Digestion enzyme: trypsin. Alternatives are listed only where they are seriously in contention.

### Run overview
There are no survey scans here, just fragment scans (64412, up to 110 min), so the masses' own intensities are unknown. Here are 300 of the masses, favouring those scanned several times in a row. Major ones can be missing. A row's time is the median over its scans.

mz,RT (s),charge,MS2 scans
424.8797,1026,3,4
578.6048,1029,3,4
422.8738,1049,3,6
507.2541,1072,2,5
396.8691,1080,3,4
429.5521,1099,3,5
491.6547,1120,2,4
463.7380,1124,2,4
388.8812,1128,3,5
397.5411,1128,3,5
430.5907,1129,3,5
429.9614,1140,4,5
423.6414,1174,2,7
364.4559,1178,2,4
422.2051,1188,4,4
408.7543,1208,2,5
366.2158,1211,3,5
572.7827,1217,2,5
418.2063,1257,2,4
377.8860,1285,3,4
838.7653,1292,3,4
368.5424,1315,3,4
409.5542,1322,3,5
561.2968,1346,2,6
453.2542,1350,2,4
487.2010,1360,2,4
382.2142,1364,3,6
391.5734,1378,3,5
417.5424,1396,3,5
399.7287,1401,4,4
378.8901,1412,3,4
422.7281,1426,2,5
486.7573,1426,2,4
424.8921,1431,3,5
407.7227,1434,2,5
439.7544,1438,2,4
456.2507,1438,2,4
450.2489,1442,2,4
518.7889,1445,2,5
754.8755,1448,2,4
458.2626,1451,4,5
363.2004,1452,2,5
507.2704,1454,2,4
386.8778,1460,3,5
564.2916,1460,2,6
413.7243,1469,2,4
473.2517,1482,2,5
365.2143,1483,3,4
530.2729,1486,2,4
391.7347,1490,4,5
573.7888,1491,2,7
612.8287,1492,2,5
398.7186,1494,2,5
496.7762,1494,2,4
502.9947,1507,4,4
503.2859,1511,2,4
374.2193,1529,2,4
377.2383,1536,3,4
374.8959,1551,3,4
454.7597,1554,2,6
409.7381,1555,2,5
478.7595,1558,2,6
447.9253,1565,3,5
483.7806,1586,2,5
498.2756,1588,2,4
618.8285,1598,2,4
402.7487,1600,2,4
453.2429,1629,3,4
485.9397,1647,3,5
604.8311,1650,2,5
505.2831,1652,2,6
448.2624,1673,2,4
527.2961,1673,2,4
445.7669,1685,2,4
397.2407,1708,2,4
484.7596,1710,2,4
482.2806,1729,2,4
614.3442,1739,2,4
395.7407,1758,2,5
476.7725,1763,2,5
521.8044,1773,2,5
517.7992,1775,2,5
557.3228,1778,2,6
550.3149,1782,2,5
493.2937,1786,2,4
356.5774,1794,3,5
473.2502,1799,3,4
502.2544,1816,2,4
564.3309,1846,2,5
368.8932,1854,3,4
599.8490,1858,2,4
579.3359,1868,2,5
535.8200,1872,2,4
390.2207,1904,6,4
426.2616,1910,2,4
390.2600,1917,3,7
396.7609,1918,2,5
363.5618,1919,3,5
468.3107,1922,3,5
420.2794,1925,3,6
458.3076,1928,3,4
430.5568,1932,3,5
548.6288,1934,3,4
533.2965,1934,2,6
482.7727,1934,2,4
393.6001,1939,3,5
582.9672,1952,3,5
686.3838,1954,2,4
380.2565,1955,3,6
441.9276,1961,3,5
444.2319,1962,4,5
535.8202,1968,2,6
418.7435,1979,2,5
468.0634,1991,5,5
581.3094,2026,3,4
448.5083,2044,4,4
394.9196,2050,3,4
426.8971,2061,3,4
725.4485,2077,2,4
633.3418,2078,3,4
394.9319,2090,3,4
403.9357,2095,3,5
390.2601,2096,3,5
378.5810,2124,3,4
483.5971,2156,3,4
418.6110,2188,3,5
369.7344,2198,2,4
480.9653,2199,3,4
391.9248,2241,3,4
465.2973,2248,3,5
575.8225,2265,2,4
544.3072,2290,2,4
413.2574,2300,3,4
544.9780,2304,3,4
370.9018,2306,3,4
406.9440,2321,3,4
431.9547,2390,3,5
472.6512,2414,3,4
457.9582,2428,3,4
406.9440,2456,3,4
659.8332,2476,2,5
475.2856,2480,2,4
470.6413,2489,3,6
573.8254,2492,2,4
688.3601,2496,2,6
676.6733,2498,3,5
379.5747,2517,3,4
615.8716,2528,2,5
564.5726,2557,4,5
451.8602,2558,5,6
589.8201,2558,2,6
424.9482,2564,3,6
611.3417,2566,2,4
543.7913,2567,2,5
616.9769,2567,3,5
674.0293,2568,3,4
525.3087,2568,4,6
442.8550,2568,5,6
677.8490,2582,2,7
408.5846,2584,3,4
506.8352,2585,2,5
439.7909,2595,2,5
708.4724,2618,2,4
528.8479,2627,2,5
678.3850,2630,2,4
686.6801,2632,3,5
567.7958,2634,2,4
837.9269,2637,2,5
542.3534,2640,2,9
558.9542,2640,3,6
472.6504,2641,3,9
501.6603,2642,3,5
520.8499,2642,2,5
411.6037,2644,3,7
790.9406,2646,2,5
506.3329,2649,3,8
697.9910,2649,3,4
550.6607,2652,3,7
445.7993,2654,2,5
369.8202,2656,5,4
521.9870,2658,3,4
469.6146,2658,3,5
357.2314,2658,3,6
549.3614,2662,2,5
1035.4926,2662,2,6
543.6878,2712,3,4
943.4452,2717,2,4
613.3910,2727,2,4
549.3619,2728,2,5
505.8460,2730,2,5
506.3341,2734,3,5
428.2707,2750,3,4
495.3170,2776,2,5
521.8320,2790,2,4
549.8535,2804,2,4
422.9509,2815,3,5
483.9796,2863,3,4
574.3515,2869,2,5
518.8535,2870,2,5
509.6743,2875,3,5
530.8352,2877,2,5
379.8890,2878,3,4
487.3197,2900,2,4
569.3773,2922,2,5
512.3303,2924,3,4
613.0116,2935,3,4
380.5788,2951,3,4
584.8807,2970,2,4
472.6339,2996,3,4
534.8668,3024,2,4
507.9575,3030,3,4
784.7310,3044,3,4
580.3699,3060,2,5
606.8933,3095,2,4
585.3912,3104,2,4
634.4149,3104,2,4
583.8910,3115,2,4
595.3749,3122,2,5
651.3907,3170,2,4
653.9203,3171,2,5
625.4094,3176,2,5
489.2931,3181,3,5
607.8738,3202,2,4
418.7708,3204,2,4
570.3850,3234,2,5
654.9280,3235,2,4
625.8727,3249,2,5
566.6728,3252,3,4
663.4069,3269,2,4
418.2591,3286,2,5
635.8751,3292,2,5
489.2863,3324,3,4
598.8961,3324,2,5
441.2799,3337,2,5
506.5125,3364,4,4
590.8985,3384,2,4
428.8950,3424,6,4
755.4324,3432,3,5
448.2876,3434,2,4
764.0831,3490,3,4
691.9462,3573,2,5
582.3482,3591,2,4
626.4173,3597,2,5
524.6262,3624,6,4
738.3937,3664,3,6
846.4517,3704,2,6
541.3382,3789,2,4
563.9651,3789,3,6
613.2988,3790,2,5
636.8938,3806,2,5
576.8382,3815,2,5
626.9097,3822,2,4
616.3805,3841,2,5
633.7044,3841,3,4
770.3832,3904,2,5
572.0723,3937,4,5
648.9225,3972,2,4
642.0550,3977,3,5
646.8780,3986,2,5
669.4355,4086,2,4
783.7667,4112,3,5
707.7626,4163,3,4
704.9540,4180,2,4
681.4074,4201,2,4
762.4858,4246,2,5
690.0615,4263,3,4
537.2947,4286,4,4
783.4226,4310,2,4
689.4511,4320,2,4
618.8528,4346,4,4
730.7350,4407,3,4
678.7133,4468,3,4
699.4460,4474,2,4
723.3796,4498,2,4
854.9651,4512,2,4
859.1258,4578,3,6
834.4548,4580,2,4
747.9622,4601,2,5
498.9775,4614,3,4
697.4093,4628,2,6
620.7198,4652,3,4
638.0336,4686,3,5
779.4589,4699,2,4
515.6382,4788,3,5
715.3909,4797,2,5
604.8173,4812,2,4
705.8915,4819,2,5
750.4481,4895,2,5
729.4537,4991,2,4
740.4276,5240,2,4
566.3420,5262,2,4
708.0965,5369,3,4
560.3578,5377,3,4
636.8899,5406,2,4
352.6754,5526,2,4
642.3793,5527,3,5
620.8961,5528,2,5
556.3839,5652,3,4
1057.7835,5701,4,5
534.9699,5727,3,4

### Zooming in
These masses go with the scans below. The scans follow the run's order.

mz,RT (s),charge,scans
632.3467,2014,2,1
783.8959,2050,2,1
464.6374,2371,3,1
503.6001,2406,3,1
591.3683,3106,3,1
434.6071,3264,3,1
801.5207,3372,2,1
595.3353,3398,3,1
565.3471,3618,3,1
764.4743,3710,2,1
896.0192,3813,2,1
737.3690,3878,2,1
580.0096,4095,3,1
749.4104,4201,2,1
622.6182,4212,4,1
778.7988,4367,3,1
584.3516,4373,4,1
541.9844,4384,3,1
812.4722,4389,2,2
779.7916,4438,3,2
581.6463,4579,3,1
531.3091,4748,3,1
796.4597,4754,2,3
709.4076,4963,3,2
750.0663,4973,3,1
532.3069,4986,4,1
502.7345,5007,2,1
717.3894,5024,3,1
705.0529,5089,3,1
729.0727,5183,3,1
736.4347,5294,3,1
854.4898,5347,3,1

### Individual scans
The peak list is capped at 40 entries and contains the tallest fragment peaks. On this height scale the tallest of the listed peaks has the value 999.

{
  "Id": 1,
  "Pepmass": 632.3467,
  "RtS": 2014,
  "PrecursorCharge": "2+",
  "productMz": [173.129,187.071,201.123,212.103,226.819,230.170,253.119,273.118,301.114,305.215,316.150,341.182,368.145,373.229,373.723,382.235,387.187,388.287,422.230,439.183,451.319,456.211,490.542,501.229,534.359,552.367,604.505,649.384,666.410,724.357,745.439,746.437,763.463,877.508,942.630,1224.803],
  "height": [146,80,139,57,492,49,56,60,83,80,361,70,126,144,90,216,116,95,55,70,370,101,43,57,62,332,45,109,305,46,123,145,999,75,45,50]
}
Labelled peaks: 451.32 (y1), 552.37 (y2), 666.41 (y3), 763.46 (y4), 382.24 (y4^2+), 877.51 (y5), 201.12 (b2), 316.15 (b3), 387.19 (b4), 501.23 (b5), 534.36 (y2-H2O), 649.38 (y3-NH3), 746.44 (y4-NH3), 373.23 (y4-H2O^2+), 373.72 (y4-NH3^2+), 173.13 (a2), 187.07 (int DA), 212.10 (int NP), 301.11 (int DAN), 305.22 (tag ion)
Assignment: SLDANPNTK[TMTpro] 99%

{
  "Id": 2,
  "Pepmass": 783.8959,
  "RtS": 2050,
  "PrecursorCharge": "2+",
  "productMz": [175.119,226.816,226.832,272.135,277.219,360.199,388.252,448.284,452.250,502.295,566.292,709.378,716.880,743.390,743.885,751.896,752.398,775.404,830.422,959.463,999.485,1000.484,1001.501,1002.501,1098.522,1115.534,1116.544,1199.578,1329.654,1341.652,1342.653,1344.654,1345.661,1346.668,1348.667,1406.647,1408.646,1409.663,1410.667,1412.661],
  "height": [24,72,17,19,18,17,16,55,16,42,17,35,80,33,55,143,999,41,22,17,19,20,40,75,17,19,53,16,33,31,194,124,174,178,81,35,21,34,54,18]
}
Labelled peaks: 175.12 (y1), 360.20 (y3), 775.40 (y7), 1001.50 (y9), 1115.53 (y10), 452.25 (b1), 566.29 (b2), 272.14 (y2-NH3), 1098.52 (y10-NH3), 502.30 (b2-CH4SO), 751.90 (precursor-CH4SO^2+)
Assignment: [TMTpro]-M[Oxidation]NPETNSIANR 90%

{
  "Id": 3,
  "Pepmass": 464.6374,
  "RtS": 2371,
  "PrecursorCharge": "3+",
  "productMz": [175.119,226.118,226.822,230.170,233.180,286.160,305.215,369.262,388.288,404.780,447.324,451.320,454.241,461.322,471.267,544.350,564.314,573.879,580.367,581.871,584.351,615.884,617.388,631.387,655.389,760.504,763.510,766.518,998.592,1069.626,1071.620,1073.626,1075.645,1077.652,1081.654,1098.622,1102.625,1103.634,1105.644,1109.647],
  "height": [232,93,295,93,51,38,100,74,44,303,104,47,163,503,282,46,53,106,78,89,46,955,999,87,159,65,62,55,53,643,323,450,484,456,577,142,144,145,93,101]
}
Labelled peaks: 175.12 (y1), 471.27 (y4), 584.35 (y5), 655.39 (y6), 369.26 (b1^2+), 404.78 (b2^2+), 461.32 (b3^2+), 573.88 (b5^2+), 454.24 (y4-NH3), 305.22 (tag ion)
Assignment: [TMTpro]-K[TMTpro]AIPQAR 99%

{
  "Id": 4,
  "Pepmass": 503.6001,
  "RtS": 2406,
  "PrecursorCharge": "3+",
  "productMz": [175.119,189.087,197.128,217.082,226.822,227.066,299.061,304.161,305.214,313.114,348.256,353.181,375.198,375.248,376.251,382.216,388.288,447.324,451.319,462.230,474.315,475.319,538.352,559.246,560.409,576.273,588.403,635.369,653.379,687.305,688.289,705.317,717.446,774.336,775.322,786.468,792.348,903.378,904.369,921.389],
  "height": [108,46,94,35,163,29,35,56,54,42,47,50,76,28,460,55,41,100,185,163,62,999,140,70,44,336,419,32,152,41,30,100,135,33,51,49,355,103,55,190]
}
Labelled peaks: 175.12 (y1), 304.16 (y2), 375.20 (y3), 462.23 (y4), 576.27 (y5), 705.32 (y6), 792.35 (y7), 921.39 (y8), 376.25 (b1), 475.32 (b2), 588.40 (b3), 717.45 (b4), 559.25 (y5-NH3), 687.31 (y6-H2O), 688.29 (y6-NH3), 774.34 (y7-H2O), 775.32 (y7-NH3), 903.38 (y8-H2O), 904.37 (y8-NH3), 786.47 (b5-H2O), 348.26 (a1), 447.32 (a2), 560.41 (a3), 189.09 (int ES-CO), 217.08 (int ES), 305.21 (tag ion)
Assignment: [TMTpro]-AVIESENSAER 99%

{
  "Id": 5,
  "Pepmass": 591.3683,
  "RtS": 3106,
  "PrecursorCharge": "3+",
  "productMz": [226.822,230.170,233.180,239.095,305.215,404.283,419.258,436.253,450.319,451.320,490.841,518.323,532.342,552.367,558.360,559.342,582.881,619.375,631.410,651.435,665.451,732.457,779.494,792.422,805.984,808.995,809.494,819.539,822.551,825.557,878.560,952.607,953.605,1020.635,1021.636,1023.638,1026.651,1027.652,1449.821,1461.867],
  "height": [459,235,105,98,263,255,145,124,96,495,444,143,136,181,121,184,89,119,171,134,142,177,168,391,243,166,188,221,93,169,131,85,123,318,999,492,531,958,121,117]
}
Labelled peaks: 451.32 (y1), 490.84 (y3^2+), 436.25 (b1), 792.42 (b4), 305.22 (tag ion)
Assignment: [TMTpro]-MIQDPK[TMTpro]K[TMTpro] 85%

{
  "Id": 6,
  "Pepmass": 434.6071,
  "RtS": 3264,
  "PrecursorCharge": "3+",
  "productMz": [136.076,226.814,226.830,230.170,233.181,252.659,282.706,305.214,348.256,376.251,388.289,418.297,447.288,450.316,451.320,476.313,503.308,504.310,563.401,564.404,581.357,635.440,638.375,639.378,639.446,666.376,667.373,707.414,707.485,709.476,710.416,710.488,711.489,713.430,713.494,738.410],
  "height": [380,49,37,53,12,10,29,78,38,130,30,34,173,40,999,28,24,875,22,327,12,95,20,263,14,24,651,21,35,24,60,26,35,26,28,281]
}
Labelled peaks: 451.32 (y1), 564.40 (y2), 282.71 (y2^2+), 635.44 (y3), 376.25 (b1), 447.29 (b2), 504.31 (b3), 667.37 (b4), 738.41 (b5), 348.26 (a1), 476.31 (a3), 639.38 (a4), 710.42 (a5), 136.08 (imm Y), 305.21 (tag ion)
Assignment: [TMTpro]-AAGYALK[TMTpro] 99%

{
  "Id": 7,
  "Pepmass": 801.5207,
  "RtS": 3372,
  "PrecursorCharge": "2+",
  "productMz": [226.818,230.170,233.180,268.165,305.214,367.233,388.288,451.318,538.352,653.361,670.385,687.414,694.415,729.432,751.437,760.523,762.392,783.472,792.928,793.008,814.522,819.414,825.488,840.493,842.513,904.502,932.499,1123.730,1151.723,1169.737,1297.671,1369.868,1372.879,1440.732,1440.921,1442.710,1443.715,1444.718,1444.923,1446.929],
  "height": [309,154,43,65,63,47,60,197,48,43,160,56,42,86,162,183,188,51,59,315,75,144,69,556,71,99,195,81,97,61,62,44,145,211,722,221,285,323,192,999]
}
Labelled peaks: 451.32 (y1), 760.52 (y4), 729.43 (b4), 842.51 (b5), 1151.72 (b8), 825.49 (b5-NH3), 814.52 (a5), 1123.73 (a8), 793.01 (precursor-NH3^2+), 305.21 (tag ion)
Assignment: [TMTpro]-GPNRIPIVK[TMTpro] 90%

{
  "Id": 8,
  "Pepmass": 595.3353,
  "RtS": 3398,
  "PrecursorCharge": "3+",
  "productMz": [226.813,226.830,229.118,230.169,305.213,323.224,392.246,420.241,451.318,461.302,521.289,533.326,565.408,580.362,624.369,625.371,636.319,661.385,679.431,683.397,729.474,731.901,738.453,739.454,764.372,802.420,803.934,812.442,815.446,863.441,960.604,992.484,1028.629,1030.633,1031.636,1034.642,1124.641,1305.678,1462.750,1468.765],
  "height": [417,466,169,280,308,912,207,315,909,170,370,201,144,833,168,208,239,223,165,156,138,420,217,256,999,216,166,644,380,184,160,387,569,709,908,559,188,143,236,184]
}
Labelled peaks: 451.32 (y1), 580.36 (y2), 679.43 (y3), 392.25 (b1), 521.29 (b2), 636.32 (b3), 764.37 (b4), 863.44 (b5), 992.48 (b6), 305.21 (tag ion)
Assignment: [TMTpro]-SEDQVELVEK[TMTpro] 99%

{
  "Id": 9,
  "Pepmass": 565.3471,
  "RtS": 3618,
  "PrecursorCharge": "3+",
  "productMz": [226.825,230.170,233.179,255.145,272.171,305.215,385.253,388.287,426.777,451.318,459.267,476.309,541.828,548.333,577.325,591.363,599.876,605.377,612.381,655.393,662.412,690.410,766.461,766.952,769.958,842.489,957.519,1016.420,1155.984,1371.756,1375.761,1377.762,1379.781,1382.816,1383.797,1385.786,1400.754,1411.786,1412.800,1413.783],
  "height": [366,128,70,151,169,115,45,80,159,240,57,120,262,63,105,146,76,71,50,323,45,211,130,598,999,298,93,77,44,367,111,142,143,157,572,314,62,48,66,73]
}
Labelled peaks: 272.17 (y2), 385.25 (y3), 612.38 (y5), 842.49 (y7), 957.52 (y8), 426.78 (b2^2+), 476.31 (b3^2+), 541.83 (b4^2+), 591.36 (b5^2+), 655.39 (b6^2+), 255.15 (y2-NH3), 305.22 (tag ion)
Assignment: [TMTpro]-K[TMTpro]DVMVQIPR 99%

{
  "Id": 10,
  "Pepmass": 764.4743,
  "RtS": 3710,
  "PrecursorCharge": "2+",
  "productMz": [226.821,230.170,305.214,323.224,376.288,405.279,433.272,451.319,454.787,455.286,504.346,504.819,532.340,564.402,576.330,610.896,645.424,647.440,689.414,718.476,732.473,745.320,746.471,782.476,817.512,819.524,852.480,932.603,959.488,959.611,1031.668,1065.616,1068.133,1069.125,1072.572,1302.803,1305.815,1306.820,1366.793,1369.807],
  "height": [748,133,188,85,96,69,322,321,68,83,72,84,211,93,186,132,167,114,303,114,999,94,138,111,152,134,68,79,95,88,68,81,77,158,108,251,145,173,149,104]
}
Labelled peaks: 451.32 (y1), 564.40 (y2), 782.48 (y4), 433.27 (b1), 532.34 (b2), 645.42 (b3), 746.47 (b4), 817.51 (b5), 647.44 (y3-CH4SO), 819.52 (y5-CH4SO), 932.60 (y6-CH4SO), 405.28 (a1), 504.35 (a2), 718.48 (a4), 732.47 (precursor-CH4SO^2+), 305.21 (tag ion)
Assignment: [TMTpro]-QVLTAM[Oxidation]IK[TMTpro] 99%

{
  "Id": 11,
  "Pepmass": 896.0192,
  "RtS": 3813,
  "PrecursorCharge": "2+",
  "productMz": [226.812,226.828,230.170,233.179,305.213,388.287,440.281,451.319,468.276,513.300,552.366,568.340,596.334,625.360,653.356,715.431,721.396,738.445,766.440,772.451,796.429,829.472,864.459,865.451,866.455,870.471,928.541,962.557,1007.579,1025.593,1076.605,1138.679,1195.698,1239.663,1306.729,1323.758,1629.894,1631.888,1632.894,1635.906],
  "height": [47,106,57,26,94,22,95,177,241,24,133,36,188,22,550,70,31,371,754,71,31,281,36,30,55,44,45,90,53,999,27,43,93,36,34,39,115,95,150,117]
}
Labelled peaks: 451.32 (y1), 552.37 (y2), 715.43 (y3), 772.45 (y4), 829.47 (y5), 928.54 (y6), 1025.59 (y7), 513.30 (y7^2+), 1138.68 (y8), 1195.70 (y9), 1323.76 (y10), 468.28 (b1), 596.33 (b2), 653.36 (b3), 766.44 (b4), 962.56 (b6), 1076.61 (b8), 1239.66 (b9), 1007.58 (y7-H2O), 1306.73 (y10-NH3), 440.28 (a1), 568.34 (a2), 625.36 (a3), 738.45 (a4), 305.21 (tag ion)
Assignment: [TMTpro]-YQGIPVGGYTK[TMTpro] 99%

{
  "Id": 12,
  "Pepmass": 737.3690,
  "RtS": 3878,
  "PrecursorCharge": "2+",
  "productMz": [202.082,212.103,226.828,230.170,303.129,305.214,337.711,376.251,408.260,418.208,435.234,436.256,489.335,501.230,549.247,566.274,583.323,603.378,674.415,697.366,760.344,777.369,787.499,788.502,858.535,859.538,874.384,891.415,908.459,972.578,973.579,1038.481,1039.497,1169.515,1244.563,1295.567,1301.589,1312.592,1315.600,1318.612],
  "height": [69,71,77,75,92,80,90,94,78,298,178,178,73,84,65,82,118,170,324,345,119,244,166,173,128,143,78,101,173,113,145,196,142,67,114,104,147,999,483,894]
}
Labelled peaks: 435.23 (y3), 566.27 (y4), 777.37 (y6), 891.42 (y7), 1038.48 (y8), 436.26 (b1), 583.32 (b2), 697.37 (b3), 908.46 (b5), 1039.50 (b6), 418.21 (y3-NH3), 549.25 (y4-NH3), 760.34 (y6-NH3), 874.38 (y7-NH3), 408.26 (a1), 305.21 (tag ion)
Assignment: [TMTpro]-MFNPNMPYR 99%

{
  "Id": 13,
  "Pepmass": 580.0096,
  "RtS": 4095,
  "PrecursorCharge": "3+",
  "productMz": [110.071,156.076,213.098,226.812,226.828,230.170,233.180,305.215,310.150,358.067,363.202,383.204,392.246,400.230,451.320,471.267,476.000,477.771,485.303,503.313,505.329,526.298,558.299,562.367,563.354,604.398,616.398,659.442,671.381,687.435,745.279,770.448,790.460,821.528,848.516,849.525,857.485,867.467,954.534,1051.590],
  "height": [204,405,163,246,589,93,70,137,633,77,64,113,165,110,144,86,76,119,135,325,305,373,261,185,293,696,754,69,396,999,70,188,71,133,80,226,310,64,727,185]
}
Labelled peaks: 400.23 (y3), 471.27 (y4), 558.30 (y5), 671.38 (y6), 770.45 (y7), 857.49 (y8), 954.53 (y9), 477.77 (y9^2+), 1051.59 (y10), 526.30 (y10^2+), 503.31 (b2), 616.40 (b3), 687.44 (b4), 383.20 (y3-NH3), 485.30 (b2-H2O), 659.44 (a4), 305.22 (tag ion)
Assignment: [TMTpro]-PTLAPPSVLSAPQR 99%

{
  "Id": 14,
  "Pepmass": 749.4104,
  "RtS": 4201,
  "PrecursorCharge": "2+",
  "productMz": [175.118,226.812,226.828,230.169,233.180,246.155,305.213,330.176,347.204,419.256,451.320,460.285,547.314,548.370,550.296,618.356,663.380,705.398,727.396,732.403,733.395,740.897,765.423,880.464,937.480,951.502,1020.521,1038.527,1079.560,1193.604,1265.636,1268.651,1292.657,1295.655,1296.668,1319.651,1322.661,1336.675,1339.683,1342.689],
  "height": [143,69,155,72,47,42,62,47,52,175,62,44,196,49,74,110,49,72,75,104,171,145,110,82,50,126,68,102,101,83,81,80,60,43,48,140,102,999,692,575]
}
Labelled peaks: 175.12 (y1), 246.16 (y2), 347.20 (y3), 460.29 (y4), 618.36 (y6), 765.42 (y7), 951.50 (y8), 1079.56 (y9), 419.26 (b1), 547.31 (b2), 733.40 (b3), 880.46 (b4), 937.48 (b5), 1038.53 (b6), 330.18 (y3-NH3), 1020.52 (b6-H2O), 705.40 (a3), 740.90 (precursor-NH3^2+), 305.21 (tag ion)
Assignment: [TMTpro]-NQWFGTITAR 99%

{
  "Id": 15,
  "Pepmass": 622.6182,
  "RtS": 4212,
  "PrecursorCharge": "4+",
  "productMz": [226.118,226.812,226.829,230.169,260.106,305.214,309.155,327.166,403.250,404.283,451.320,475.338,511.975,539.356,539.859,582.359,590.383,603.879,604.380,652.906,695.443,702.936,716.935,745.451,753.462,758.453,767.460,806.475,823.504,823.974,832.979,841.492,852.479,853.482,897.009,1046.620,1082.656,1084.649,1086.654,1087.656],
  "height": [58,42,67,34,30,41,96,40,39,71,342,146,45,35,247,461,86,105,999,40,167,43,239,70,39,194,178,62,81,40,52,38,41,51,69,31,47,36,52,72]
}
Labelled peaks: 451.32 (y1), 582.36 (y2), 695.44 (y3), 823.50 (y4), 404.28 (b1), 475.34 (b3^2+), 539.86 (b4^2+), 604.38 (b5^2+), 652.91 (b6^2+), 716.94 (b7^2+), 767.46 (b8^2+), 832.98 (b9^2+), 897.01 (b10^2+), 806.48 (y4-NH3), 758.45 (b8-H2O^2+), 823.97 (b9-H2O^2+), 226.12 (int PQ), 260.11 (int MQ), 309.16 (int PQT-H2O), 327.17 (int PQT), 305.21 (tag ion)
Assignment: [TMTpro]-VLK[TMTpro]EEPQTMQIMK[TMTpro] 99%

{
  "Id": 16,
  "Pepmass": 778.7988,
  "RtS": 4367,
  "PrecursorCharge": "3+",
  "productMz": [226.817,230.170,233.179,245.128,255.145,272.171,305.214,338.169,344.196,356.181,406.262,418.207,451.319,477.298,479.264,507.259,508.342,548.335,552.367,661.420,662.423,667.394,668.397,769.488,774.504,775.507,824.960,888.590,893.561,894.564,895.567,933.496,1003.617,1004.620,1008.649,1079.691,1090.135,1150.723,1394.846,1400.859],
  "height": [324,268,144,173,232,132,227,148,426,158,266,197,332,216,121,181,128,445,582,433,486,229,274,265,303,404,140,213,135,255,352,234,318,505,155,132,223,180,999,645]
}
Labelled peaks: 451.32 (y1), 508.34 (y2), 305.21 (tag ion)
Assignment: [TMTpro]-YIASIEALNK[TMTpro]DGK[TMTpro] 60%
Probable co-eluting peptide: [TMTpro]-TAAILLDTK[TMTpro]/2 at m/z 777.49, with 477.30 (b2), 548.34 (b3), 552.37 (y2), 661.42 (b4), 667.39 (y3), 774.50 (b5), 893.56 (y5)

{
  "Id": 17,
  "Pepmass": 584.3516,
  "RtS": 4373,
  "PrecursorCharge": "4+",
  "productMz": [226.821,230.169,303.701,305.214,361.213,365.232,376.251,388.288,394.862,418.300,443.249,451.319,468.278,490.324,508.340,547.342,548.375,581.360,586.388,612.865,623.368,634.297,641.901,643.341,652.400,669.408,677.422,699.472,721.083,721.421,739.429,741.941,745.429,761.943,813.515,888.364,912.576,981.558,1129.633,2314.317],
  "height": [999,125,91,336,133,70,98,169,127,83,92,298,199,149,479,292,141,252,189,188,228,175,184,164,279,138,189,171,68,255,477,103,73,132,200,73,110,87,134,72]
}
Labelled peaks: 451.32 (y1), 508.34 (y2), 623.37 (y3), 641.90 (y6^2+), 677.42 (y7^2+), 741.94 (y8^2+), 468.28 (b1), 581.36 (b2), 652.40 (b3), 739.43 (b4), 981.56 (b6), 721.42 (b4-H2O), 305.21 (tag ion)
Assignment: [TMTpro]-YIASIEALNK[TMTpro]DGK[TMTpro] 99%

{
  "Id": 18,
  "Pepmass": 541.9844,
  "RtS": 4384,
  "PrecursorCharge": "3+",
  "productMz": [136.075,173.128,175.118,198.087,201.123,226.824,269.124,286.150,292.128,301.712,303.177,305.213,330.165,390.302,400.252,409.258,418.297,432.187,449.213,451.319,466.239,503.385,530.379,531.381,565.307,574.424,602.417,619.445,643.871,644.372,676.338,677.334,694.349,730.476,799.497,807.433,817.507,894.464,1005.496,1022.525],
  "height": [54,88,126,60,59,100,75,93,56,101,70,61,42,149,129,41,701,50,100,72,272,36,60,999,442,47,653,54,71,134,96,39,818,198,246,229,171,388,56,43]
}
Labelled peaks: 175.12 (y1), 303.18 (y2), 466.24 (y3), 565.31 (y4), 694.35 (y5), 807.43 (y6), 894.46 (y7), 1022.53 (y8), 418.30 (b1), 531.38 (b2), 602.42 (b3), 730.48 (b4), 817.51 (b5), 286.15 (y2-NH3), 449.21 (y3-NH3), 676.34 (y5-H2O), 1005.50 (y8-NH3), 799.50 (b5-H2O), 390.30 (a1), 503.39 (a2), 574.42 (a3), 173.13 (int SI-CO), 201.12 (int SI), 292.13 (int YQ), 330.17 (int SIE), 136.08 (imm Y), 305.21 (tag ion)
Assignment: [TMTpro]-ILAQSIEVYQR 99%

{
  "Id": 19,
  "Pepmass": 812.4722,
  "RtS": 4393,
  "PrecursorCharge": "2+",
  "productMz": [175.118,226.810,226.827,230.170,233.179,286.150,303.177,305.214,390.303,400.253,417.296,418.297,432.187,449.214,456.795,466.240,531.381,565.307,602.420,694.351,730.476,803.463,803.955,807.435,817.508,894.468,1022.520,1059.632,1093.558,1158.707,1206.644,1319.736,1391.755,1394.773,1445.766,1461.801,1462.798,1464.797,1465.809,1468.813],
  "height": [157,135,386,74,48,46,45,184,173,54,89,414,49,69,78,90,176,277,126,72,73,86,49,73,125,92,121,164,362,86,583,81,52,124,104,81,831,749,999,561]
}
The same neutral mass as scan 18, at another charge and at about the same time. Recurring here: that scan's y1, y2, y3, y4, y5, y6, y7 and y8.
Labelled peaks: 175.12 (y1), 303.18 (y2), 466.24 (y3), 565.31 (y4), 694.35 (y5), 807.44 (y6), 894.47 (y7), 1022.52 (y8), 1093.56 (y9), 1206.64 (y10), 418.30 (b1), 531.38 (b2), 602.42 (b3), 730.48 (b4), 817.51 (b5), 1059.63 (b7), 1158.71 (b8), 286.15 (y2-NH3), 449.21 (y3-NH3), 390.30 (a1), 803.46 (precursor-H2O^2+), 803.96 (precursor-NH3^2+), 305.21 (tag ion)
Assignment: [TMTpro]-ILAQSIEVYQR 99%

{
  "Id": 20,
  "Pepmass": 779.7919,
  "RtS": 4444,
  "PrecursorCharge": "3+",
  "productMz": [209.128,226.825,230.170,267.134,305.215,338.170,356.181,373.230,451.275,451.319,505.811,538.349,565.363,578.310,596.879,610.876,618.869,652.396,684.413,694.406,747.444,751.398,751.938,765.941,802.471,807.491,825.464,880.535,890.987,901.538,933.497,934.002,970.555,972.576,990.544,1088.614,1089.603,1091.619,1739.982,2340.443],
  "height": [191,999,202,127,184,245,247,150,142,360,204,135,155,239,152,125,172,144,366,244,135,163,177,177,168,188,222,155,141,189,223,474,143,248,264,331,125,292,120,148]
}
Labelled peaks: 451.32 (y1), 565.36 (y2), 694.41 (y3), 807.49 (y4), 970.56 (y5), 880.54 (y9^2+), 578.31 (b3), 505.81 (b4^2+), 610.88 (b6^2+), 684.41 (b7^2+), 765.94 (b8^2+), 305.22 (tag ion)
Assignment: [TMTpro]-GTDK[TMTpro]PLFYIENK[TMTpro] 99%

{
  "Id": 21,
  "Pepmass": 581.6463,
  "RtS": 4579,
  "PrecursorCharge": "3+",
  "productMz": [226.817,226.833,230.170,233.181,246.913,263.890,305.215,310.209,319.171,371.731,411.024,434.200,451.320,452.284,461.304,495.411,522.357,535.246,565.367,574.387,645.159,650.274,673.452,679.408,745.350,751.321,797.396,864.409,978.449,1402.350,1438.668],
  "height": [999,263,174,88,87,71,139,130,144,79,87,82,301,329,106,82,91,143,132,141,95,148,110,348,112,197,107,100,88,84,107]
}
Labelled peaks: 319.17 (y3), 434.20 (y4), 535.25 (y5), 650.27 (y6), 751.32 (y7), 864.41 (y8), 452.28 (b1), 565.37 (b2), 679.41 (b3), 305.22 (tag ion)
Assignment: [TMTpro]-FLNVTLTDTDSGR 99%

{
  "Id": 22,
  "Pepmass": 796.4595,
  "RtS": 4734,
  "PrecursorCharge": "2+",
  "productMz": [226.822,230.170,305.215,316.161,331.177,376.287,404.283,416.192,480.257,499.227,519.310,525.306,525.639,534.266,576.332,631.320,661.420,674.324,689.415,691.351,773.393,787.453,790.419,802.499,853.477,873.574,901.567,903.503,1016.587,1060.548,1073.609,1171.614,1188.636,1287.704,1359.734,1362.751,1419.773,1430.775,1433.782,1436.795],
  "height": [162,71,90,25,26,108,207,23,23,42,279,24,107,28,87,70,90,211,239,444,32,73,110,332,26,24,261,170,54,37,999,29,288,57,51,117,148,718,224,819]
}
Labelled peaks: 480.26 (y4), 691.35 (y7), 790.42 (y8), 903.50 (y9), 1016.59 (y10), 1073.61 (y11), 1188.64 (y12), 404.28 (b1), 519.31 (b2), 576.33 (b3), 689.42 (b4), 802.50 (b5), 901.57 (b6), 316.16 (y3-NH3), 674.32 (y7-NH3), 773.39 (y8-NH3), 1171.61 (y12-NH3), 376.29 (a1), 661.42 (a4), 873.57 (a6), 787.45 (precursor-H2O^2+), 416.19 (int PGGFG), 305.22 (tag ion)
Assignment: [TMTpro]-VDGILVPGGFGTR 99%

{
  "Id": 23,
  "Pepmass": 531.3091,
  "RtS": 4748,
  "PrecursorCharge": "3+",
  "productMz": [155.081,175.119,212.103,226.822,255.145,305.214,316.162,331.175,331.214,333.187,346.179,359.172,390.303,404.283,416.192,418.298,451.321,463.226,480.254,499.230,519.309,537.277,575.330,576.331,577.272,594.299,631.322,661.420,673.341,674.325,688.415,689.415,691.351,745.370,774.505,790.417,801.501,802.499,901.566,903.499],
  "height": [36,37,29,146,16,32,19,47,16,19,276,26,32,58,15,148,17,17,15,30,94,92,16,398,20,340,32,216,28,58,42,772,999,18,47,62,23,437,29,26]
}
The same neutral mass as scan 22, in a different charge state and at about the same time. The peaks in common include that scan's b3, b4, b5, b6, y4, y7, y8 and y9.
Labelled peaks: 175.12 (y1), 333.19 (y3), 480.25 (y4), 537.28 (y5), 594.30 (y6), 691.35 (y7), 346.18 (y7^2+), 790.42 (y8), 903.50 (y9), 404.28 (b1), 519.31 (b2), 576.33 (b3), 689.42 (b4), 802.50 (b5), 901.57 (b6), 316.16 (y3-NH3), 463.23 (y4-NH3), 577.27 (y6-NH3), 673.34 (y7-H2O), 674.33 (y7-NH3), 661.42 (a4), 774.51 (a5), 155.08 (int PG), 212.10 (int PGG), 359.17 (int PGGF), 416.19 (int PGGFG), 305.21 (tag ion)
Assignment: [TMTpro]-VDGILVPGGFGTR 99%

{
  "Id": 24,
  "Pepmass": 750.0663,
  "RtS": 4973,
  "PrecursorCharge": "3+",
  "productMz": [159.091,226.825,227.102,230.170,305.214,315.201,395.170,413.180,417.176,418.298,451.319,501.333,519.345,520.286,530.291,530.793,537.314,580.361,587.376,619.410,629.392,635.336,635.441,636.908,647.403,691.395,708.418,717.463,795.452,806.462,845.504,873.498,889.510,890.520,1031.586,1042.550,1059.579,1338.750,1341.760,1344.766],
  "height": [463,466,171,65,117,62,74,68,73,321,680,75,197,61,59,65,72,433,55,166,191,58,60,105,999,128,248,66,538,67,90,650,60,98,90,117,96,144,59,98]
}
Labelled peaks: -
Assignment: no confident match

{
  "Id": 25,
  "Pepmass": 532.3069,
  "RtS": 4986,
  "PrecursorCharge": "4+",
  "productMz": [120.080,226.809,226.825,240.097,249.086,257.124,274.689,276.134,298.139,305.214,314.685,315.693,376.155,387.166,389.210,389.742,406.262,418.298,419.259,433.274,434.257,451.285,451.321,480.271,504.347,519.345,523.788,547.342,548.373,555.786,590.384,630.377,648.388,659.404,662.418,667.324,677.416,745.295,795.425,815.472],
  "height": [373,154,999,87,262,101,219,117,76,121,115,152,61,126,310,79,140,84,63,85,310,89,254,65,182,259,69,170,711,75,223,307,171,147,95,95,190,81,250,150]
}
Labelled peaks: 451.32 (y1), 548.37 (y2), 274.69 (y2^2+), 662.42 (y3), 434.26 (b1), 547.34 (b2), 648.39 (b3), 795.43 (b4), 630.38 (b3-H2O), 406.26 (a1), 519.35 (a2), 376.16 (int M[Oxidation]LD), 305.21 (tag ion)
Assignment: [TMTpro]-EITM[Oxidation]LDSLLQNPK[TMTpro] 99%

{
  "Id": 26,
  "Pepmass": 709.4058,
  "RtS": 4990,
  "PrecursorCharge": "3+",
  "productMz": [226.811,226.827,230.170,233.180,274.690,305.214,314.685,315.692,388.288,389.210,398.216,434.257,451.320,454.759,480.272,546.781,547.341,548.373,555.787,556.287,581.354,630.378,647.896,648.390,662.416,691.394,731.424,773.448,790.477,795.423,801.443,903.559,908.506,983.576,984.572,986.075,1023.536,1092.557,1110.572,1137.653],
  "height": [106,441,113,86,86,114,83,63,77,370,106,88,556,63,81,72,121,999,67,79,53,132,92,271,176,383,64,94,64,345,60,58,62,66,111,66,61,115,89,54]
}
Same neutral mass as scan 25, in a different charge state and at about the same time. Shared peaks include scan 25's b1, b2, b3, b4, y1, y2, y2^2+ and y3.
Labelled peaks: 451.32 (y1), 548.37 (y2), 274.69 (y2^2+), 662.42 (y3), 790.48 (y4), 903.56 (y5), 434.26 (b1), 547.34 (b2), 648.39 (b3), 795.42 (b4), 908.51 (b5), 1023.54 (b6), 1110.57 (b7), 773.45 (y4-NH3), 630.38 (b3-H2O), 731.42 (b4-CH4SO), 1092.56 (b7-H2O), 305.21 (tag ion)
Assignment: [TMTpro]-EITM[Oxidation]LDSLLQNPK[TMTpro] 99%

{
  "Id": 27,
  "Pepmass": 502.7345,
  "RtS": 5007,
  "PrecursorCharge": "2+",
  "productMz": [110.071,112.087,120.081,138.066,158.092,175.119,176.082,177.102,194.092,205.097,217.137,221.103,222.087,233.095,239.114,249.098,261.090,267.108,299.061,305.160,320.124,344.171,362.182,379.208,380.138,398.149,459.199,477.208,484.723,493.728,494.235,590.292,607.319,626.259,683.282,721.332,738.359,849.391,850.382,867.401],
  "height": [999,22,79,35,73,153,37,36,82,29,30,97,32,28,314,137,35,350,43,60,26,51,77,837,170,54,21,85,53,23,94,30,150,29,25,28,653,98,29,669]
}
Labelled peaks: -
Assignment: unknown

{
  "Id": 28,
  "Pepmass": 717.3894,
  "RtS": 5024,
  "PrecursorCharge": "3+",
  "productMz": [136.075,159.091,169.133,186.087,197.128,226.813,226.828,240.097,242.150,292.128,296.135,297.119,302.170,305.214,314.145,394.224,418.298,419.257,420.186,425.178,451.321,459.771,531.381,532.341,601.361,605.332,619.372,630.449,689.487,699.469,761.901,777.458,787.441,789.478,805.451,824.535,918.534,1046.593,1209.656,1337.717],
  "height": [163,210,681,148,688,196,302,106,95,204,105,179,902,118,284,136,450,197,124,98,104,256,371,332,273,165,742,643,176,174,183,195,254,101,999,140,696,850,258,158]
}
Labelled peaks: 302.17 (y3), 419.26 (b1), 532.34 (b2), 619.37 (b3), 805.45 (b4), 918.53 (b5), 1046.59 (b6), 1209.66 (b7), 1337.72 (b8), 601.36 (b3-H2O), 787.44 (b4-H2O), 777.46 (a4), 169.13 (int VP-CO), 186.09 (int QG), 197.13 (int VP), 242.15 (int LQ), 292.13 (int QY), 314.15 (int QQG), 420.19 (int QYQ), 136.08 (imm Y), 159.09 (imm W), 305.21 (tag ion)
Assignment: [TMTpro]-NLSWLQYQQGQVVPVS 99%

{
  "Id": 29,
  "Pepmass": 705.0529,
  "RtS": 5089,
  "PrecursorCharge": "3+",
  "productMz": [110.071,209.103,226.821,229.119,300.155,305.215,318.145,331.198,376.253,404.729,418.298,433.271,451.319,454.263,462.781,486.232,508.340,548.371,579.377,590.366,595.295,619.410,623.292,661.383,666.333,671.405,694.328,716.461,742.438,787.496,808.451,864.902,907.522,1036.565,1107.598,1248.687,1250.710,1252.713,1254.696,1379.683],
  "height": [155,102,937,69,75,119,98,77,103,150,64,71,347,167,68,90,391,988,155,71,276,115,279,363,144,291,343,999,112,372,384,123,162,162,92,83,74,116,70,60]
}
Labelled peaks: 451.32 (y1), 508.34 (y2), 671.41 (y3), 742.44 (y4), 418.30 (b1), 661.38 (b3), 808.45 (b4), 907.52 (b5), 1036.57 (b6), 1107.60 (b7), 300.16 (int VEA), 305.22 (tag ion)
Assignment: [TMTpro]-INEFVEAYTAYGK[TMTpro] 99%

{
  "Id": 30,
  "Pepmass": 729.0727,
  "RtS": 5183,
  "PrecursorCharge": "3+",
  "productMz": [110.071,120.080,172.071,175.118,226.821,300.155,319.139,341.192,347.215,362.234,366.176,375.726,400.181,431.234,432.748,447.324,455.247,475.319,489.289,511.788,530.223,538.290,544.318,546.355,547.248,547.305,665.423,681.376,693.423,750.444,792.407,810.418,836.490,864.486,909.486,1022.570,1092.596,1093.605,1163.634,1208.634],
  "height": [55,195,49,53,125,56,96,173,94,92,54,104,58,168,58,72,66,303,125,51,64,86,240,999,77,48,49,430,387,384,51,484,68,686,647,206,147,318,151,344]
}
Labelled peaks: 175.12 (y1), 431.23 (y3), 544.32 (y4), 681.38 (y5), 341.19 (y5^2+), 810.42 (y6), 909.49 (y7), 455.25 (y7^2+), 1022.57 (y8), 511.79 (y8^2+), 1093.61 (y9), 547.31 (y9^2+), 1208.63 (y10), 362.23 (b1), 475.32 (b2), 546.36 (b3), 693.42 (b4), 750.44 (b5), 864.49 (b6), 1092.60 (b8), 1163.63 (b9), 792.41 (y6-H2O), 447.32 (a2), 665.42 (a4), 836.49 (a6), 172.07 (int GN), 300.16 (int IDA), 319.14 (int FGN), 366.18 (int VEH), 400.18 (int GNID), 110.07 (imm H), 120.08 (imm F)
Assignment: [TMTpro]-GIAFGNIDAIVEHIQQR 99%

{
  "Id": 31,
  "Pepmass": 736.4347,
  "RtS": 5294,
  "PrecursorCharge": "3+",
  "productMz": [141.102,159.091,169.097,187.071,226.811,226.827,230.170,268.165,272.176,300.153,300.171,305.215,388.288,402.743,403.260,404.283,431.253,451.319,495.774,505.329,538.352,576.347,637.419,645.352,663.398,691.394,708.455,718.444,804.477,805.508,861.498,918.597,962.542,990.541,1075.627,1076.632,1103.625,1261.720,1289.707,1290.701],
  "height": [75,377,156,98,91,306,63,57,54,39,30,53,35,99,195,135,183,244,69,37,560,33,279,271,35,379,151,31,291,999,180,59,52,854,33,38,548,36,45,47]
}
Labelled peaks: 451.32 (y1), 538.35 (y2), 637.42 (y3), 708.46 (y4), 805.51 (y5), 403.26 (y5^2+), 918.60 (y6), 404.28 (b1), 505.33 (b2), 691.39 (b4), 804.48 (b5), 861.50 (b6), 990.54 (b7), 1103.63 (b8), 1289.71 (b9), 663.40 (a4), 962.54 (a7), 1075.63 (a8), 141.10 (int PA-CO), 169.10 (int PA), 187.07 (int GE), 268.17 (int PAV), 272.18 (int IW-CO), 300.15 (int GEI), 300.17 (int IW), 159.09 (imm W), 305.22 (tag ion), 1076.63 (a8 M+1), 1290.70 (b9 M+1)
Assignment: [TMTpro]-VTGEIGEIWLPAVSK[TMTpro] 99%

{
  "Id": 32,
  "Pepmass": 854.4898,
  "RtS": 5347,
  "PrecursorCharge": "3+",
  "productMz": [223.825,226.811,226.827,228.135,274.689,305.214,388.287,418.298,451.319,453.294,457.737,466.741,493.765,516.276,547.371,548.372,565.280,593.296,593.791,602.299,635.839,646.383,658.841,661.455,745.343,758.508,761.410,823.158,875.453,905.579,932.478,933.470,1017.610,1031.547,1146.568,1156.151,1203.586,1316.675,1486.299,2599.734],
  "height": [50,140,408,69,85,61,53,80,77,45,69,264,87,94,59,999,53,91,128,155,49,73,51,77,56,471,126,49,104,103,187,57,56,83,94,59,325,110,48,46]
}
Labelled peaks: 451.32 (y1), 548.37 (y2), 274.69 (y2^2+), 661.46 (y3), 758.51 (y4), 905.58 (y5), 453.29 (y5^2+), 418.30 (b1), 646.38 (b3), 761.41 (b4), 875.45 (b5), 932.48 (b6), 1031.55 (b7), 1146.57 (b8), 1203.59 (b9), 1316.68 (b10), 228.14 (int VQ), 305.21 (tag ion)
Assignment: [TMTpro]-LNNDNGVDGILVQFPLPK[TMTpro] 99%

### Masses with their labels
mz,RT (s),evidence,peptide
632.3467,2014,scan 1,SLDANPNTK[TMTpro]
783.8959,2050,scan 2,[TMTpro]-M[Oxidation]NPETNSIANR
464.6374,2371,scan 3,[TMTpro]-K[TMTpro]AIPQAR
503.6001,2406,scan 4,[TMTpro]-AVIESENSAER
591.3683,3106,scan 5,[TMTpro]-MIQDPK[TMTpro]K[TMTpro]
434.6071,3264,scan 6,[TMTpro]-AAGYALK[TMTpro]
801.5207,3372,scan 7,[TMTpro]-GPNRIPIVK[TMTpro]
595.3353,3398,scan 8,[TMTpro]-SEDQVELVEK[TMTpro]
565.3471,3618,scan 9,[TMTpro]-K[TMTpro]DVMVQIPR
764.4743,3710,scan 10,[TMTpro]-QVLTAM[Oxidation]IK[TMTpro]
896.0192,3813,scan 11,[TMTpro]-YQGIPVGGYTK[TMTpro]
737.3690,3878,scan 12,[TMTpro]-MFNPNMPYR
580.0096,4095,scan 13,[TMTpro]-PTLAPPSVLSAPQR
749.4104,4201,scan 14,[TMTpro]-NQWFGTITAR
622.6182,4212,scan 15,[TMTpro]-VLK[TMTpro]EEPQTMQIMK[TMTpro]
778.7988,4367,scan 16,[TMTpro]-YIASIEALNK[TMTpro]DGK[TMTpro] (uncertain)
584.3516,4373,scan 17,[TMTpro]-YIASIEALNK[TMTpro]DGK[TMTpro]
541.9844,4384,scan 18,[TMTpro]-ILAQSIEVYQR
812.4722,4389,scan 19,[TMTpro]-ILAQSIEVYQR
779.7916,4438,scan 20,[TMTpro]-GTDK[TMTpro]PLFYIENK[TMTpro]
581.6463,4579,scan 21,[TMTpro]-FLNVTLTDTDSGR
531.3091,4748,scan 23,[TMTpro]-VDGILVPGGFGTR
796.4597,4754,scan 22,[TMTpro]-VDGILVPGGFGTR
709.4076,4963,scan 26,[TMTpro]-EITM[Oxidation]LDSLLQNPK[TMTpro]
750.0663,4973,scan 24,not assigned
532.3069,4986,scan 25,[TMTpro]-EITM[Oxidation]LDSLLQNPK[TMTpro]
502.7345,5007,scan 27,not assigned
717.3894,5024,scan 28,[TMTpro]-NLSWLQYQQGQVVPVS
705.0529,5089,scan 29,[TMTpro]-INEFVEAYTAYGK[TMTpro]
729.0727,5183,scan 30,[TMTpro]-GIAFGNIDAIVEHIQQR
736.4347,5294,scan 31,[TMTpro]-VTGEIGEIWLPAVSK[TMTpro]
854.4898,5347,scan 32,[TMTpro]-LNNDNGVDGILVQFPLPK[TMTpro]